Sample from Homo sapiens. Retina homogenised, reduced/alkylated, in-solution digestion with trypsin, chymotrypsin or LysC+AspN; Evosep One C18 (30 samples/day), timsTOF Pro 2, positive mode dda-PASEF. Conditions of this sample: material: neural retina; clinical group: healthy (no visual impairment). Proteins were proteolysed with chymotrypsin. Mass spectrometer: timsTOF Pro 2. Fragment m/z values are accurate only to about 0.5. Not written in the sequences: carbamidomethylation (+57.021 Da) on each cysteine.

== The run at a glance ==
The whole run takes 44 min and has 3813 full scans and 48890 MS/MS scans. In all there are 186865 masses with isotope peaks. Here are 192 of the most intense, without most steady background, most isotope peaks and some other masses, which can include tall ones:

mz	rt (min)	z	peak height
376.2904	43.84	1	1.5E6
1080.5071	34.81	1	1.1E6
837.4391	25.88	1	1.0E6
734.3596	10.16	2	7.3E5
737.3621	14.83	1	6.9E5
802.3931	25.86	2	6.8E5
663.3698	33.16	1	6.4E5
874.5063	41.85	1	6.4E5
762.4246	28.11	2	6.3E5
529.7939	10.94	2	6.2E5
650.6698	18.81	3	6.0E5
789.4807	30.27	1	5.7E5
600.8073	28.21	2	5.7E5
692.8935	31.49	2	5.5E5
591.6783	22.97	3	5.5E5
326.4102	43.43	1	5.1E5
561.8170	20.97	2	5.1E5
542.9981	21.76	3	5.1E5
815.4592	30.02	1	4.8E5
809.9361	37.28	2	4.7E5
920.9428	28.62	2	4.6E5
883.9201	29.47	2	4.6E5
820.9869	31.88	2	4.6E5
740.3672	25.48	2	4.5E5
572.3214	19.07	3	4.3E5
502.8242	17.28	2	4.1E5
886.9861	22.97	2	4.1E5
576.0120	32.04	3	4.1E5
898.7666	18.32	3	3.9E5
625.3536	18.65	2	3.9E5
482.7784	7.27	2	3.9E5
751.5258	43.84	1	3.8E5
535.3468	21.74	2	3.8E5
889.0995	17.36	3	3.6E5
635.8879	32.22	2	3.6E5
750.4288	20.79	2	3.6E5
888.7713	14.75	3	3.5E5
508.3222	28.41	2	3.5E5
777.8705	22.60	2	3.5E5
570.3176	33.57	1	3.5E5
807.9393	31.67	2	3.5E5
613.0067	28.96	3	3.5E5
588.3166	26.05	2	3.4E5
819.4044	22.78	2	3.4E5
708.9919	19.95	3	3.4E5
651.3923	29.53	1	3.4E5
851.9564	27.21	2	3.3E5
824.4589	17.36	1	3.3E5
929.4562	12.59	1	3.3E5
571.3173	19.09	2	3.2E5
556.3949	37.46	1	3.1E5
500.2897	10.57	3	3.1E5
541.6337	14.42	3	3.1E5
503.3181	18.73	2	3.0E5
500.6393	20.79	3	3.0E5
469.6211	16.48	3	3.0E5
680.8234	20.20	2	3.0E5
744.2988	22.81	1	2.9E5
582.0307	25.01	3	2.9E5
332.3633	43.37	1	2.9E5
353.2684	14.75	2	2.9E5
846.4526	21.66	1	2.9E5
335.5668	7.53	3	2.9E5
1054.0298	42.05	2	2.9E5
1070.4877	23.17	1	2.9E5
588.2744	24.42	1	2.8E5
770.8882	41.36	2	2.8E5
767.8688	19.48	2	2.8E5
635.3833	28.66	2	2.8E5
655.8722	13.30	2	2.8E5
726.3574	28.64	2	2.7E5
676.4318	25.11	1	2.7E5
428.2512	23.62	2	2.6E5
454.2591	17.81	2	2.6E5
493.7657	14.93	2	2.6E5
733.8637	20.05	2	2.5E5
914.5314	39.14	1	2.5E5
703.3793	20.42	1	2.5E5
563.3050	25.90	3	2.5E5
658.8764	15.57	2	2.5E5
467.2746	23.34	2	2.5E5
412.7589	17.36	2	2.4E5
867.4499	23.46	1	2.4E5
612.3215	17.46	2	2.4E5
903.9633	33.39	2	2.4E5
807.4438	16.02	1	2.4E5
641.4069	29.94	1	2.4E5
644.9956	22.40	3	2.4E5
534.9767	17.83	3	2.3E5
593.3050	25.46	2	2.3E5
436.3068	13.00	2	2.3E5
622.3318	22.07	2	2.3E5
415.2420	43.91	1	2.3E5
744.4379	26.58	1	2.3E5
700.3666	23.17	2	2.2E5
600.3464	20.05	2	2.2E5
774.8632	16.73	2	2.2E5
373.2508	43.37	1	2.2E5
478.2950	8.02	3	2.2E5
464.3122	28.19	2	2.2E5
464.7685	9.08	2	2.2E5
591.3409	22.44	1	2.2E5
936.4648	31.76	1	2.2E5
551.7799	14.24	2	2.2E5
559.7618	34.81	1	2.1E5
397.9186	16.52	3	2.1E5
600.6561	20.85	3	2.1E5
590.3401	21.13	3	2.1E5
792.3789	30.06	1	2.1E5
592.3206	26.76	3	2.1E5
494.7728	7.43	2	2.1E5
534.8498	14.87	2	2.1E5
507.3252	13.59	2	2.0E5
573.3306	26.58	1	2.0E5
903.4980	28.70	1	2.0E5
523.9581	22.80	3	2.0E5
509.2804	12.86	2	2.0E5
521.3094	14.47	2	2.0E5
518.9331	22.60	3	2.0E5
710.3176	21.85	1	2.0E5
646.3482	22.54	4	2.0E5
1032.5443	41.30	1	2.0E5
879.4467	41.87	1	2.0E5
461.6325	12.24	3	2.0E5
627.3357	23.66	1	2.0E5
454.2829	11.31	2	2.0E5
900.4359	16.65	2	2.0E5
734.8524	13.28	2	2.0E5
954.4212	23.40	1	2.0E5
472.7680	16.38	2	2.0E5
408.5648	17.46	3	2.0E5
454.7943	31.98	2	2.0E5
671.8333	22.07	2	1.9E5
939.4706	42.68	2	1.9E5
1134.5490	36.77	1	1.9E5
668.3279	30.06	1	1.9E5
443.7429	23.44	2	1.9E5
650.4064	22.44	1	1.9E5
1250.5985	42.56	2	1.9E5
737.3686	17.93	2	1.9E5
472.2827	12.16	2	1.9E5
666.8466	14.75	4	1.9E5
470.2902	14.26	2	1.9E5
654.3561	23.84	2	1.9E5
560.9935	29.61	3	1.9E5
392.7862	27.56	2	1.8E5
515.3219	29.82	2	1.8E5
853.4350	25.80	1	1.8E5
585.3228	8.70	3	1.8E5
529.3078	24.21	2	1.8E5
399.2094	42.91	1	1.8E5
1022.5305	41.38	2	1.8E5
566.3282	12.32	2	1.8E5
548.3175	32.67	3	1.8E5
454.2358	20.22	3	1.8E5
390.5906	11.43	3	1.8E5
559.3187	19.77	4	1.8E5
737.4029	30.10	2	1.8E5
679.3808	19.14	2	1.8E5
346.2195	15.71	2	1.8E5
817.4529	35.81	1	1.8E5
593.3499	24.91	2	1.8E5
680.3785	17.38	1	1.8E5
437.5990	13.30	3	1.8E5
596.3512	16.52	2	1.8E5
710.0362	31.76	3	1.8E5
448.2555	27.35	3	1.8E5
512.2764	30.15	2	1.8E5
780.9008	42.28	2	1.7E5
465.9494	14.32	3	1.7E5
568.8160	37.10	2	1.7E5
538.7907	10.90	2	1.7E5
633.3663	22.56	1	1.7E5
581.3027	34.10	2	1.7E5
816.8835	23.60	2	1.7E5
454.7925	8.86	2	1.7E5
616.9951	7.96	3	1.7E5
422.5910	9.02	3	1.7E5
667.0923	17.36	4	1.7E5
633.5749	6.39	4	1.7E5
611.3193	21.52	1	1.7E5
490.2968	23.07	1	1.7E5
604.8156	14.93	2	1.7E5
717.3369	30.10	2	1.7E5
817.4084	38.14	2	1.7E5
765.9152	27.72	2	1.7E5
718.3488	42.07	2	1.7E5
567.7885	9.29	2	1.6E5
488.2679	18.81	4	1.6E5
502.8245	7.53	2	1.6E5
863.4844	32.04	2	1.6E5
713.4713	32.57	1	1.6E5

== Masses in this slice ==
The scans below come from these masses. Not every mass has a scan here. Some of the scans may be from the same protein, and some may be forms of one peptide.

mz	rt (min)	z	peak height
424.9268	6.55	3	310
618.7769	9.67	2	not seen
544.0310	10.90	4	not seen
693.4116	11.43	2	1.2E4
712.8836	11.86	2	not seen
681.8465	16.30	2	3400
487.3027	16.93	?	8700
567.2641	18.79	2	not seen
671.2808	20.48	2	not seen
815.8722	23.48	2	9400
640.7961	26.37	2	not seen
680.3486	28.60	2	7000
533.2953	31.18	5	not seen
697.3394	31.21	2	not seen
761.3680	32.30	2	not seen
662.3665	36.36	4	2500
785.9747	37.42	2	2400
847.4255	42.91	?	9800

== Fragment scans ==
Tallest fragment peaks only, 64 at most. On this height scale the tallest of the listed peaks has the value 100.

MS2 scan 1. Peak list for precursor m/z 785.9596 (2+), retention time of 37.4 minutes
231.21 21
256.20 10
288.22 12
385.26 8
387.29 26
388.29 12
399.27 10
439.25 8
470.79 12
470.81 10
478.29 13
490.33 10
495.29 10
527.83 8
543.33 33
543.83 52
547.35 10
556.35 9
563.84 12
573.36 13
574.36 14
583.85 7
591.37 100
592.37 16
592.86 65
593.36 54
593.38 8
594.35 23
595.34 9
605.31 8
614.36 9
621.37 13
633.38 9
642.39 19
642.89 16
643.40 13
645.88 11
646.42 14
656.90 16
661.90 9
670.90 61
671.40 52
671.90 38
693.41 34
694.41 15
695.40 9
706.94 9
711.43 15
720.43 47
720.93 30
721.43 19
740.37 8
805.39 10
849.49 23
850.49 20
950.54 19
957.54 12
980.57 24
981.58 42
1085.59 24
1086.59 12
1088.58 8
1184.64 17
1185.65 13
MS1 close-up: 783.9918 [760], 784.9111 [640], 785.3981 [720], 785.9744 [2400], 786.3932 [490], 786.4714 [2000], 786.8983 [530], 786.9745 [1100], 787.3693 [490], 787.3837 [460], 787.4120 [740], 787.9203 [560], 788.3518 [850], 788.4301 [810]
Potential peptides: {"KFTITPPTAQVVGVL": 0.99}
Source protein: F-actin-capping protein subunit alpha-1 (CAPZA1, P52907)
Assignments: 231.21 is y2, 288.22 is y3, 387.29 is y4, 490.33 is b4, 543.33 is b10++, 573.36 is b5-H2O, 574.36 is b5-NH3, 583.85 is b11-H2O++, 591.37 is b5, 592.37 is b5 13C, 592.86 is b11++, 614.36 is y6, 670.90 is b13++, 671.40 is b6-NH3, 720.43 is b14++, 957.54 is b9, 980.57 is y10, 1085.59 is b10, 1086.59 is b10 13C, 1184.64 is b11, 1185.65 is b11 13C

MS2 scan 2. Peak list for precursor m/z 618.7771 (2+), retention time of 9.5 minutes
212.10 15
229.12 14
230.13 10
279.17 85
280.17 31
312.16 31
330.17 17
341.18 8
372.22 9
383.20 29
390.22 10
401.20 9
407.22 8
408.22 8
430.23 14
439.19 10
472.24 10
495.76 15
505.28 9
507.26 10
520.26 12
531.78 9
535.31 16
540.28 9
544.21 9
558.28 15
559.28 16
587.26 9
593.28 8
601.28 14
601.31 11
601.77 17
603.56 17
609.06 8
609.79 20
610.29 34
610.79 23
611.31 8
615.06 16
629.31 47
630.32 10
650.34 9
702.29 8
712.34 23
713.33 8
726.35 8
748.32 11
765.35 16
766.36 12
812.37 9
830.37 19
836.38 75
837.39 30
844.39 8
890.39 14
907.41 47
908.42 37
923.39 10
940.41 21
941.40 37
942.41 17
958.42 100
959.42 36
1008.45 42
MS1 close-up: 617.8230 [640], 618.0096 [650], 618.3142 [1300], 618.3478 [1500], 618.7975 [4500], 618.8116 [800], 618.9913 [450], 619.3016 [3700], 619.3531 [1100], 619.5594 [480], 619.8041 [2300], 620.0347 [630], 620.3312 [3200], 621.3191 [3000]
Potential peptides: {"NNTAADDKQPY": 0.99}
Source protein: High mobility group protein B1 (HMGB1, P09429)
Assignments: 212.10 is b2-NH3, 229.12 is b2, 279.17 is y2, 312.16 is b3-H2O, 330.17 is b3, 383.20 is b4-H2O, 390.22 is y3-NH3, 401.20 is b4, 407.22 is y3, 472.24 is b5, 535.31 is y4, 559.28 is a6, 587.26 is b6, 609.79 is precursor-H2O++, 650.34 is y5, 702.29 is b7, 748.32 is y6-NH3, 765.35 is y6, 812.37 is b8-H2O, 830.37 is b8, 836.38 is y7, 837.39 is y7 13C, 890.39 is y8-NH3, 907.41 is y8, 940.41 is b9-H2O, 941.40 is b9-NH3, 942.41 is b9-NH3 13C, 958.42 is b9, 959.42 is b9 13C, 1008.45 is y9

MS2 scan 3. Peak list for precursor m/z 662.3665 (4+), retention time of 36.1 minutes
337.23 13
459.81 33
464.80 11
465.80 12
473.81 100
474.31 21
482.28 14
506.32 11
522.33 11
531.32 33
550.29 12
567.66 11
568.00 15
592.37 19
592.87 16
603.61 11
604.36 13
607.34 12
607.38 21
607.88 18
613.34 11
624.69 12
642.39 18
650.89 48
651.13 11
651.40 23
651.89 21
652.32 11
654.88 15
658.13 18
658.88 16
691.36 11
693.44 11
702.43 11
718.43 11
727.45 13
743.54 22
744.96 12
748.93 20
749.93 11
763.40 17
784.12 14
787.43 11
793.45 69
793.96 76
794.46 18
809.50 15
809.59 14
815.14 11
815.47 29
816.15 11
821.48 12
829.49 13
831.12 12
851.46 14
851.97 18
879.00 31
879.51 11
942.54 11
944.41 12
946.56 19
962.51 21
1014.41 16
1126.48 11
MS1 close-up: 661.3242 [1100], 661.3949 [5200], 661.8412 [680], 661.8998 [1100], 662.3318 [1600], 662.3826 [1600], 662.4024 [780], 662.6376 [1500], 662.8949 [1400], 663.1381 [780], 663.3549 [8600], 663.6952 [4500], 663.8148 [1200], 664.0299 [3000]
Potential peptides: {"RPKIKGEHPGLSIGDVAKKLGEMW": 0.99}
Source protein: High mobility group protein B1 (HMGB1, P09429)
Assignments: 473.81 is b8++, 522.33 is y4 or b9++, 531.32 is y9++, 650.89 is b12++, 658.13 is precursor-H2O++++, 763.40 is y6, 793.45 is b15++, 809.50 is b7, 879.00 is b17++, 942.54 is b18++, 946.56 is b8, 962.51 is y8

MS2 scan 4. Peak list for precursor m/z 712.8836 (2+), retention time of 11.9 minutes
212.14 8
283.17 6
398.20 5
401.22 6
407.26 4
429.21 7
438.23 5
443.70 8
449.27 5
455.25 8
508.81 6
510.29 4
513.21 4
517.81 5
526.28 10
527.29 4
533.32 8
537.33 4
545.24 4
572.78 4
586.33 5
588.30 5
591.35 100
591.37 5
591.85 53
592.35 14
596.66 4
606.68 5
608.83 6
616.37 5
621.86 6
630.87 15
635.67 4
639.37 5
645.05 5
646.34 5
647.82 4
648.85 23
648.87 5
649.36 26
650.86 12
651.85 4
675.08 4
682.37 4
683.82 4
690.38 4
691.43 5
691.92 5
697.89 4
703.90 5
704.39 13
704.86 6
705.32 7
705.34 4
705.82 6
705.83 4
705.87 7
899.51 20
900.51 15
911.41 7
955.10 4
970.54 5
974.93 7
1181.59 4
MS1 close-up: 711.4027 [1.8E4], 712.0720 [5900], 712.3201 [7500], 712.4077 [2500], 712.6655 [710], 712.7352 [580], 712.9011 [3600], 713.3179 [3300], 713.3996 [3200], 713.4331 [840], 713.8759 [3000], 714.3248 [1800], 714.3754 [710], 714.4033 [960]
Potential peptides: {"KDPNAPKRPPSAF": 0.90}
Source protein: High mobility group protein B1 (HMGB1, P09429) (or a close relative)
Assignments: 438.23 is b4-NH3, 455.25 is b4, 526.28 is b5, 527.29 is b5 13C, 591.35 is y11++, 648.85 is y12++, 899.51 is y8, 970.54 is y9, 1181.59 is y11

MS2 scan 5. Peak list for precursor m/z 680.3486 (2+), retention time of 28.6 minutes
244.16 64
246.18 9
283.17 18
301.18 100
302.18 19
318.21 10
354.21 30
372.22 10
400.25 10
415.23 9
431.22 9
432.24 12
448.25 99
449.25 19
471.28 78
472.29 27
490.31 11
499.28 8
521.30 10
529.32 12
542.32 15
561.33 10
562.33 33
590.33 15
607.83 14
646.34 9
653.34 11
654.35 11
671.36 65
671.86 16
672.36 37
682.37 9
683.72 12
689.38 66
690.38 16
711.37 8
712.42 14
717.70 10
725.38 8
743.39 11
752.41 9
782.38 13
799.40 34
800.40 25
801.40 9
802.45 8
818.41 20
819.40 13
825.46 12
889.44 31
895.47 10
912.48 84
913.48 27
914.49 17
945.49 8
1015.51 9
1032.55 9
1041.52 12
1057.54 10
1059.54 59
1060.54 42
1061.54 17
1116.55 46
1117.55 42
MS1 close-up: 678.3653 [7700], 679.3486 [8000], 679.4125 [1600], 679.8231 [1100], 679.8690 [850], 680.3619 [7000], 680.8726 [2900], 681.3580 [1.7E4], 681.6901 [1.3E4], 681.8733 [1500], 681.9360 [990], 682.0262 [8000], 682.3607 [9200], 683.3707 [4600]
Potential peptides: {"DGKAVAEQLFGPQ": 0.99}
Source protein: Retinaldehyde-binding protein 1 (RLBP1, P12271)
Assignments: 244.16 is y2, 283.17 is b3-H2O or y3-H2O, 301.18 is y3 or b3, 354.21 is b4-H2O, 372.22 is b4, 431.22 is y4-NH3, 448.25 is y4, 449.25 is y4 13C, 471.28 is b5, 472.29 is b5 13C, 542.32 is b6, 561.33 is y5, 653.34 is b7-H2O, 654.35 is b7-NH3, 689.38 is y6, 690.38 is y6 13C, 782.38 is b8-NH3, 799.40 is b8, 818.41 is y7, 819.40 is y7 13C, 889.44 is y8, 895.47 is b9-NH3, 912.48 is b9, 913.48 is b9 13C, 1041.52 is b10-H2O or y10-H2O, 1059.54 is y10, 1060.54 is y10 13C, 1116.55 is b11

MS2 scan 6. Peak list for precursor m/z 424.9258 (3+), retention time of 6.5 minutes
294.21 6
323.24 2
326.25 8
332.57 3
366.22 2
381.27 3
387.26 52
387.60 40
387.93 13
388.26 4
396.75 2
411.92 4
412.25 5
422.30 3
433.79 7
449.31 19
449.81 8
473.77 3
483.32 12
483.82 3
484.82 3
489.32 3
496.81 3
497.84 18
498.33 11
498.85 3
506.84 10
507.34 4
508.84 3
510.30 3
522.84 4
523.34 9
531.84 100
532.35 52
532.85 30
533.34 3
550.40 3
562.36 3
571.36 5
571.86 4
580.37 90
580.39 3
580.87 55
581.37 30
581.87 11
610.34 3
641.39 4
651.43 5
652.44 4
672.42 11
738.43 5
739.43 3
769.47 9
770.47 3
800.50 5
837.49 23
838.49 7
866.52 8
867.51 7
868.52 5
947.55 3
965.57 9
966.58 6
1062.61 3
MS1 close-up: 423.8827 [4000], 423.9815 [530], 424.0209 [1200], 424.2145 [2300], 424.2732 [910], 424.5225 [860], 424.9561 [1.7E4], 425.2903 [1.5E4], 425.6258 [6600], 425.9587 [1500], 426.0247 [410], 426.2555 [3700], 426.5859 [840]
Potential peptides: {"IPPKGETKKKF": 0.99}
Source protein: High mobility group protein B1 (HMGB1, P09429) (or a close relative)
Assignments: 294.21 is y2, 326.25 is y5++, 387.26 is y10+++, 422.30 is y3, 483.32 is y8++, 531.84 is y9++, 550.40 is y4, 580.37 is y10++, 651.43 is y5, 837.49 is y7, 838.49 is y7 13C, 965.57 is y8, 966.58 is y8 13C, 1062.61 is y9

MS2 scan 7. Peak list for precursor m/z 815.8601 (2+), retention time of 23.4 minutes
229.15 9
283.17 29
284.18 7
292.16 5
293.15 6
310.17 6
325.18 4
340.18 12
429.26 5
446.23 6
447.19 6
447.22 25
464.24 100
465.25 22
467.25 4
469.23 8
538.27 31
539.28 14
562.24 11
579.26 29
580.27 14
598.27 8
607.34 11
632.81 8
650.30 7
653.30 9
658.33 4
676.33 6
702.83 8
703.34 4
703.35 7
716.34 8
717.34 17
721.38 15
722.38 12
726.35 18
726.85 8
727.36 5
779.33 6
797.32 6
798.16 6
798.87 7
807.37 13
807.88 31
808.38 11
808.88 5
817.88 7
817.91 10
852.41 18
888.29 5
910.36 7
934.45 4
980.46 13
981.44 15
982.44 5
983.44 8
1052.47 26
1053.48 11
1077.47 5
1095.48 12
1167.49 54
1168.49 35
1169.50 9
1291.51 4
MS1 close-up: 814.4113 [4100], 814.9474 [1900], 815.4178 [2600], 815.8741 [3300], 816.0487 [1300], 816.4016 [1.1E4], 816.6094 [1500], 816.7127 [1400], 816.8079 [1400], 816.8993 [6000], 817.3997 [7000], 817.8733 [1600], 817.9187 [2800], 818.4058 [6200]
Potential peptides: {"HIENLNMEADPGQY": 0.99}
Source protein: Basigin (BSG, P35613)
Assignments: 292.16 is y2-H2O, 293.15 is y2-NH3, 310.17 is y2, 446.23 is y4-H2O, 447.22 is y4-NH3, 464.24 is y4, 465.25 is y4 13C, 562.24 is y5-NH3, 579.26 is y5, 580.27 is y5 13C, 607.34 is b5, 632.81 is b11++, 650.30 is y6, 703.35 is b6-H2O, 721.38 is b6, 779.33 is y7, 852.41 is b7, 910.36 is y8, 981.44 is b8, 982.44 is b8 13C, 1052.47 is b9, 1053.48 is b9 13C, 1167.49 is b10, 1168.49 is b10 13C

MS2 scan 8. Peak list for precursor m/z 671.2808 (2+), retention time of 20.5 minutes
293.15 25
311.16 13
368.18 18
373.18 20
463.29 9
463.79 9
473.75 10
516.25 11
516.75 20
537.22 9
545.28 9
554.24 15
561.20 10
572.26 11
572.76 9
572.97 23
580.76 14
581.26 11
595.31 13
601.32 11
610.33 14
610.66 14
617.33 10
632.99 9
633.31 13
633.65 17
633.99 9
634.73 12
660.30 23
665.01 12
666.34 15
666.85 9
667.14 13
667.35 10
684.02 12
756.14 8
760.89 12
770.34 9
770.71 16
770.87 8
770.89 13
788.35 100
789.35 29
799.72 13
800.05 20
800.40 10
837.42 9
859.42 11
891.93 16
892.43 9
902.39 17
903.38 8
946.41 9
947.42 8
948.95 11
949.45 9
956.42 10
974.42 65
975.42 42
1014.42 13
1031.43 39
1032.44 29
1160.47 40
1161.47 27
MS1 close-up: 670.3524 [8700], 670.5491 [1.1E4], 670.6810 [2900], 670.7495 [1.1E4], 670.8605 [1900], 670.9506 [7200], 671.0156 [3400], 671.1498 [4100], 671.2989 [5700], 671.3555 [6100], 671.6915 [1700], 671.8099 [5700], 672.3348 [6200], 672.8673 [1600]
Potential peptides: {"KVDSDDQWGEY": 0.99}
Source protein: Basigin (BSG, P35613)
Assignments: 293.15 is y2-H2O, 311.16 is y2, 368.18 is y3, 545.28 is b5, 554.24 is y4, 660.30 is b6, 770.34 is b7-H2O, 788.35 is b7, 789.35 is b7 13C, 956.42 is b8-H2O, 974.42 is b8, 975.42 is b8 13C, 1014.42 is b9-NH3, 1031.43 is b9, 1032.44 is b9 13C, 1160.47 is b10, 1161.47 is b10 13C

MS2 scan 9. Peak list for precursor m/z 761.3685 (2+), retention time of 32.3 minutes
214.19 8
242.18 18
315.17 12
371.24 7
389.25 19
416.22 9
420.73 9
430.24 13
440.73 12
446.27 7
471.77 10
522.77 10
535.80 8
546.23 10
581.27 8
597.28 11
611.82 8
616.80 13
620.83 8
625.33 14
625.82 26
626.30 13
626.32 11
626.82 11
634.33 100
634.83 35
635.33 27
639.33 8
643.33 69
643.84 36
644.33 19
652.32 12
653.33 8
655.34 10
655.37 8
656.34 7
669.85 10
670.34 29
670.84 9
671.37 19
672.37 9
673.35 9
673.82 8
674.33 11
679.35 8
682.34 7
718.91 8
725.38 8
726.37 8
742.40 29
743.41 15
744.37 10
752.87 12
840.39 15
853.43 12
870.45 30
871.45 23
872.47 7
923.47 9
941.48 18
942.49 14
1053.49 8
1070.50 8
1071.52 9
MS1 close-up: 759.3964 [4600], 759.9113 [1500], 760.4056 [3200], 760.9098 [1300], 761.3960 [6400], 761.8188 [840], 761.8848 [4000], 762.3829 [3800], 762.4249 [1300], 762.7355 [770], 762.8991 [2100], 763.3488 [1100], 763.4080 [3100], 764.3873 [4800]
Potential peptides: {"QLFGPQAQAENTAF": 0.99}
Source protein: Retinaldehyde-binding protein 1 (RLBP1, P12271)
Assignments: 214.19 is a2, 242.18 is b2, 371.24 is b3-H2O, 389.25 is b3, 446.27 is b4, 581.27 is y5, 634.33 is y6-H2O, 643.33 is a6, 652.32 is y6, 671.37 is b6, 672.37 is b6 13C, 725.38 is b7-NH3, 742.40 is b7, 743.41 is b7 13C, 853.43 is b8-NH3, 870.45 is b8, 923.47 is b9-H2O, 941.48 is b9, 942.49 is b9 13C, 1053.49 is b10-NH3, 1070.50 is b10

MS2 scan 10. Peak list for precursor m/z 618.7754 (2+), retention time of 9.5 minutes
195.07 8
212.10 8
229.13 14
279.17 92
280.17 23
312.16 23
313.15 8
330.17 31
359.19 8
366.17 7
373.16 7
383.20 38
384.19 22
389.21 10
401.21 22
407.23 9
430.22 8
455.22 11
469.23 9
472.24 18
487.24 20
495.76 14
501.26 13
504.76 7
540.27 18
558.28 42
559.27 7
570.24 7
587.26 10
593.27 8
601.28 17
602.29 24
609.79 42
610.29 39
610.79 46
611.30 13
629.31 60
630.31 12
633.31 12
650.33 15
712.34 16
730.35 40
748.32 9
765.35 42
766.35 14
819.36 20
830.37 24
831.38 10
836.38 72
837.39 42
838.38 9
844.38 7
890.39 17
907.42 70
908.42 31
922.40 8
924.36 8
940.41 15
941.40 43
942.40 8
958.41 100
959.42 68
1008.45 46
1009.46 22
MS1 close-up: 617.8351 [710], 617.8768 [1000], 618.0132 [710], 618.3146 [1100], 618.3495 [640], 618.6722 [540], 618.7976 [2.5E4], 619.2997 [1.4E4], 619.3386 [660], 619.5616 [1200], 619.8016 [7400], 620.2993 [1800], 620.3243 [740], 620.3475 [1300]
Same precursor as scan 2 and at about the same time. The peaks in common include that scan's b9, y2, y3, y5, y6, y7, y8 and y9.
Potential peptides: {"NNTAADDKQPY": 0.99}
Source protein: High mobility group protein B1 (HMGB1, P09429)
Assignments: 212.10 is b2-NH3, 229.13 is b2, 279.17 is y2, 312.16 is b3-H2O, 330.17 is b3, 373.16 is a4, 383.20 is b4-H2O or y6++, 389.21 is y3-H2O, 401.21 is b4, 407.23 is y3, 455.22 is b5-NH3, 472.24 is b5, 504.76 is y9++, 570.24 is b6-NH3, 587.26 is b6, 609.79 is precursor-H2O++, 633.31 is y5-NH3, 650.33 is y5, 748.32 is y6-NH3, 765.35 is y6, 766.35 is y6 13C, 819.36 is y7-NH3, 830.37 is b8, 831.38 is b8 13C, 836.38 is y7, 837.39 is y7 13C, 890.39 is y8-NH3, 907.42 is y8, 908.42 is y8 13C, 940.41 is b9-H2O, 941.40 is b9-NH3, 942.40 is b9-NH3 13C, 958.41 is b9, 959.42 is b9 13C, 1008.45 is y9, 1009.46 is y9 13C

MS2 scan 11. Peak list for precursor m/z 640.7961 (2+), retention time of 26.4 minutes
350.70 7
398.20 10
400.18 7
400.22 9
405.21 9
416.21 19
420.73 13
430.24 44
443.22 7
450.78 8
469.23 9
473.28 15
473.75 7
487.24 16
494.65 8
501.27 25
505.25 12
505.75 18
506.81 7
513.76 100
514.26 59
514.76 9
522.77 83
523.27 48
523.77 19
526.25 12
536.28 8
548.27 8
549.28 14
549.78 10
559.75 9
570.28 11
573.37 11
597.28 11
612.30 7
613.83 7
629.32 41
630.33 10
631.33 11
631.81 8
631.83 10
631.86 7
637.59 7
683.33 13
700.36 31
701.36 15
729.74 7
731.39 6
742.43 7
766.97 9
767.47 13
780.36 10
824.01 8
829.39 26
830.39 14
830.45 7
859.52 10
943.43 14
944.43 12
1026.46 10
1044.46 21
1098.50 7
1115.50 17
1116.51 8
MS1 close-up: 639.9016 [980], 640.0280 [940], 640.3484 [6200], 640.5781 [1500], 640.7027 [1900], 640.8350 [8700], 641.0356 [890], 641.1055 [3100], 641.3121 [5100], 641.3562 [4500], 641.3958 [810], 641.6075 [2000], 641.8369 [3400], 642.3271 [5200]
Relative to scan 9, this peptide measures about 241.14 Da lighter. Shifted by that mass: that scan's b6 to 430.24 (b4 here), b7 to 501.27 (b5 here), b8 to 629.32 (b6 here), b9 to 700.36 (b7 here), b10 to 829.39 (b8 here).
Potential peptides: {"FGPQAQAENTAF": 0.99}
Source protein: Retinaldehyde-binding protein 1 (RLBP1, P12271)
Assignments: 430.24 is b4, 473.28 is a5, 501.27 is b5, 612.30 is b6-NH3, 629.32 is b6, 630.33 is b6 13C, 631.83 is precursor-H2O++, 683.33 is b7-NH3, 700.36 is b7, 701.36 is b7 13C, 780.36 is y7, 829.39 is b8, 830.39 is b8 13C, 943.43 is b9, 1026.46 is b10-H2O, 1044.46 is b10, 1098.50 is b11-NH3, 1115.50 is b11

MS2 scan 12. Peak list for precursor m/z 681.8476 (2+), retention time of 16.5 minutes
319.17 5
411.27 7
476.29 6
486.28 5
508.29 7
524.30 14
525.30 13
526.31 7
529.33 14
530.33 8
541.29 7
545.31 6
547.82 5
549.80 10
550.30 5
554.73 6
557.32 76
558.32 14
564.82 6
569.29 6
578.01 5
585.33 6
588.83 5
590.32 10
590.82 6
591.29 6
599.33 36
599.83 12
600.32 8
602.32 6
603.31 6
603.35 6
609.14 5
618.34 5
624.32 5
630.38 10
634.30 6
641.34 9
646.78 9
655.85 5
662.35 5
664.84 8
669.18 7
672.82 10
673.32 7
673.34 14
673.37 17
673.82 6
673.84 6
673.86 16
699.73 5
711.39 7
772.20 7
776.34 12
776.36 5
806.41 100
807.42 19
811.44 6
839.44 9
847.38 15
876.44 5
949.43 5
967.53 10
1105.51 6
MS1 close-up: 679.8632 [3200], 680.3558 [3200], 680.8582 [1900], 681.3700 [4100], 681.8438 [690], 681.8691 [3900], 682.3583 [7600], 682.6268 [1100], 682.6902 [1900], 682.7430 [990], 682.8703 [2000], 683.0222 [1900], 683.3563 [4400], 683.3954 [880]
Potential peptides: {"KEDALPGQKTEF": 0.99}
Source protein: Basigin (BSG, P35613)
Assignments: 524.30 is y4, 529.33 is a5, 557.32 is b5, 558.32 is b5 13C, 599.33 is b11++, 634.30 is y5-H2O, 672.82 is precursor-H2O++, 711.39 is b7, 806.41 is y7, 807.42 is y7 13C, 811.44 is a8, 839.44 is b8, 949.43 is b9-H2O, 967.53 is b9, 1105.51 is y10

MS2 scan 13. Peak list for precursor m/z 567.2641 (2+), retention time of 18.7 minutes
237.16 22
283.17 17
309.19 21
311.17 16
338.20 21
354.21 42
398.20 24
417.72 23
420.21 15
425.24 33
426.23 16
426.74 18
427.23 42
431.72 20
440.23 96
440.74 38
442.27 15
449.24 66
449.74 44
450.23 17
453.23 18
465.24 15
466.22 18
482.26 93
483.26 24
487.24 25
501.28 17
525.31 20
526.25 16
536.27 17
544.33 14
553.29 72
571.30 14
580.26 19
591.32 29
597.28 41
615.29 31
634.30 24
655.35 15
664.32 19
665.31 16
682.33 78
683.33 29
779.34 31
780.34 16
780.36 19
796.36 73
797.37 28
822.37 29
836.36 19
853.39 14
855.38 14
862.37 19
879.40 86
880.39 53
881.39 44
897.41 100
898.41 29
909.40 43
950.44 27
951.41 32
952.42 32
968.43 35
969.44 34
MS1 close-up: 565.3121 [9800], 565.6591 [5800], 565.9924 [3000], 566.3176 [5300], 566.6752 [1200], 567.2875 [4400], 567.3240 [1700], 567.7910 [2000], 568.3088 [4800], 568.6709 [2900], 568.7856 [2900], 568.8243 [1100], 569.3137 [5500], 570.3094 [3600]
Compared with scan 11, the neutral mass is about 147.06 Da lighter. Shared peaks include that scan's y7. Shifted by that mass: that scan's b4 to 283.17 (b3 here), b5 to 354.21 (b4 here), b6 to 482.26 (b5 here), b7 to 553.29 (b6 here), b8 to 682.33 (b7 here).
Potential peptides: {"GPQAQAENTAF": 0.99}
Source protein: Retinaldehyde-binding protein 1 (RLBP1, P12271)
Assignments: 237.16 is y2, 283.17 is b3, 338.20 is y3, 354.21 is b4, 465.24 is b5-NH3, 482.26 is b5, 483.26 is b5 13C, 525.31 is a6, 536.27 is b6-NH3, 553.29 is b6, 634.30 is y6-H2O, 664.32 is b7-H2O, 682.33 is b7, 683.33 is b7 13C, 780.36 is y7, 796.36 is b8, 797.37 is b8 13C, 879.40 is b9-H2O, 880.39 is b9-H2O 13C, 897.41 is b9, 898.41 is b9 13C, 950.44 is b10-H2O, 968.43 is b10

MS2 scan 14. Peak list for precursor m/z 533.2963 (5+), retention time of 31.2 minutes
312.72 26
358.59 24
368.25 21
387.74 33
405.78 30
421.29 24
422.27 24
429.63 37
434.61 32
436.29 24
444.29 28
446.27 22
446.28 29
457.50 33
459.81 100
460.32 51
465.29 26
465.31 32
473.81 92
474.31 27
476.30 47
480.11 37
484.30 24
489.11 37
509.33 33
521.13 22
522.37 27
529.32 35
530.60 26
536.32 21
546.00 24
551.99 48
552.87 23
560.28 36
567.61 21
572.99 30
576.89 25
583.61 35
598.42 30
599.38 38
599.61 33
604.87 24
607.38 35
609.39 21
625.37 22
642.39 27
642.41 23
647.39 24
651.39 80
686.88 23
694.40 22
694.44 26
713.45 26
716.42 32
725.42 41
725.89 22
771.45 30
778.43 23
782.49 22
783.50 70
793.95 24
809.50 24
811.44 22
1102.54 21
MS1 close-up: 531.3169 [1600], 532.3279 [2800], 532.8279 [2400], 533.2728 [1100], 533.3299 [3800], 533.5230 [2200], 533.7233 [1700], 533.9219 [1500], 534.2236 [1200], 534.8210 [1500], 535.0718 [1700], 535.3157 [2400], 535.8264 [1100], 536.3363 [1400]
Potential peptides: {"RPKIKGEHPGLSIGDVAKKLGEM(ox)W": 0.90}
Source protein: High mobility group protein B1 (HMGB1, P09429)
Assignments: 434.61 is b12+++, 473.81 is b8++, 522.37 is b9++, 607.38 is b11++, 625.37 is y11++, 651.39 is y5, 725.42 is y13++, 771.45 is b22+++, 809.50 is b7

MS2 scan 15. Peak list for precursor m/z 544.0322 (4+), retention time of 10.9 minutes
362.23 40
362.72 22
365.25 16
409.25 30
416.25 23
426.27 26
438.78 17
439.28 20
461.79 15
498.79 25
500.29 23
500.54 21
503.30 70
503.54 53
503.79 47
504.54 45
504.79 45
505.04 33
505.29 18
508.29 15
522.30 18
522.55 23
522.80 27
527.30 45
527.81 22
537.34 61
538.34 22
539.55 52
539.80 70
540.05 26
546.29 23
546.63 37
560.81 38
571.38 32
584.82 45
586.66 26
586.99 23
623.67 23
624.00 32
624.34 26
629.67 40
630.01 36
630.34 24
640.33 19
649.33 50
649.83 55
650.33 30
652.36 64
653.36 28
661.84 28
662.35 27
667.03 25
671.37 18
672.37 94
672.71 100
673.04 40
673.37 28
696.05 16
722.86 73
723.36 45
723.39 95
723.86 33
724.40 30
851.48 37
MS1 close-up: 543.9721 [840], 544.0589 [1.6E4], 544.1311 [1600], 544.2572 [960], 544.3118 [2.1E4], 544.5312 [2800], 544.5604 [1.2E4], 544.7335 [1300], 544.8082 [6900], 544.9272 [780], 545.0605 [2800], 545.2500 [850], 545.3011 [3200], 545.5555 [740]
Potential peptides: {"SAKEKGKFEDMAKADKARY": 0.99}
Source protein: High mobility group protein B1 (HMGB1, P09429)
Assignments: 365.25 is b7++, 409.25 is y3, 416.25 is b4, 426.27 is y7++, 438.78 is b8++, 461.79 is y8++, 503.30 is b9++, 527.30 is y9++, 537.34 is y4, 538.34 is y4 13C, 539.80 is precursor-H2O++++, 560.81 is b10++, 584.82 is y10++, 649.33 is y11++, 652.36 is y5, 653.36 is y5 13C, 661.84 is b12++, 722.86 is y12++, 723.39 is y6, 851.48 is y7

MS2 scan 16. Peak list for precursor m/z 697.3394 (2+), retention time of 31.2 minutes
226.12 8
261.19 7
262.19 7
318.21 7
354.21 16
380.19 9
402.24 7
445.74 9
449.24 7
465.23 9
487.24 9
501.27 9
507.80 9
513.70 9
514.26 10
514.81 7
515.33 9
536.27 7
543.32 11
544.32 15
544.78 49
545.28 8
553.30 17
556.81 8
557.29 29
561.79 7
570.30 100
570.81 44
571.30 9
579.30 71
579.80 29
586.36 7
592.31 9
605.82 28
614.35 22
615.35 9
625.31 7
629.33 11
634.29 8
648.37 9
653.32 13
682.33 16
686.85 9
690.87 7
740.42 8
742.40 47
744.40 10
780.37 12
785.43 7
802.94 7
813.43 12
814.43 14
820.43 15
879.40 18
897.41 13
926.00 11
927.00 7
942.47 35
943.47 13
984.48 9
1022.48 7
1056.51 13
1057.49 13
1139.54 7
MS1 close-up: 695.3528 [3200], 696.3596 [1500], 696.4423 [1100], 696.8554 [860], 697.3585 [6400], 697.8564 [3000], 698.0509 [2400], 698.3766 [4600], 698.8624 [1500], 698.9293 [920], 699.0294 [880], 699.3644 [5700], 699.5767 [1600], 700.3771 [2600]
Against scan 11, the neutral mass is about 113.09 Da heavier. The peaks in common include that scan's y7. Shifted by that mass: scan 11's b4 to 543.32 (b5 here), b5 to 614.35 (b6 here), b6 to 742.40 (b7 here), b7 to 813.43 (b8 here), b8 to 942.47 (b9 here).
Potential peptides: {"LFGPQAQAENTAF": 0.90}
Source protein: Retinaldehyde-binding protein 1 (RLBP1, P12271)
Assignments: 261.19 is b2, 318.21 is b3, 543.32 is b5, 586.36 is a6, 614.35 is b6, 615.35 is b6 13C, 634.29 is y6-H2O, 742.40 is b7, 780.37 is y7, 785.43 is a8, 813.43 is b8, 942.47 is b9, 943.47 is b9 13C, 1056.51 is b10, 1139.54 is b11-H2O

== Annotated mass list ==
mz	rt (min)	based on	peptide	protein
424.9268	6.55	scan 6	IPPKGETKKKF	HMGB1 (or a close relative)
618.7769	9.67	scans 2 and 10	NNTAADDKQPY	HMGB1
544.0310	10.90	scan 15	SAKEKGKFEDMAKADKARY	HMGB1
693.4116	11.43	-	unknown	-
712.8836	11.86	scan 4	KDPNAPKRPPSAF	HMGB1 (or a close relative)
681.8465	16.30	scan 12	KEDALPGQKTEF	BSG
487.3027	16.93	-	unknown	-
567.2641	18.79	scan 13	GPQAQAENTAF	RLBP1
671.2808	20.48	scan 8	KVDSDDQWGEY	BSG
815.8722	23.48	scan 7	HIENLNMEADPGQY	BSG
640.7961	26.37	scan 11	FGPQAQAENTAF	RLBP1
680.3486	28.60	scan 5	DGKAVAEQLFGPQ	RLBP1
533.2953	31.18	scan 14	RPKIKGEHPGLSIGDVAKKLGEM(ox)W	HMGB1
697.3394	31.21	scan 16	LFGPQAQAENTAF	RLBP1
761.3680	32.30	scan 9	QLFGPQAQAENTAF	RLBP1
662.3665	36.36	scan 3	RPKIKGEHPGLSIGDVAKKLGEMW	HMGB1
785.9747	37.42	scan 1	KFTITPPTAQVVGVL	CAPZA1
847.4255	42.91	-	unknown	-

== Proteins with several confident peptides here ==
- Scans 2, 3, 4, 6, 10, 14 and 15: 5 peptides of High mobility group protein B1 (HMGB1, P09429). These scans cover residues 53-71, 79-102 and 110-144 of its 215 residues. 2 of the peptides could also come from a close relative.
- Scans 5, 9, 11, 13 and 16: 5 peptides of Retinaldehyde-binding protein 1 (RLBP1, P12271). These scans cover residues 297-317 of its 317 residues.
- Scans 7, 8 and 12: 3 peptides of Basigin (BSG, P35613). These scans cover residues 179-201 and 286-299 of its 385 residues.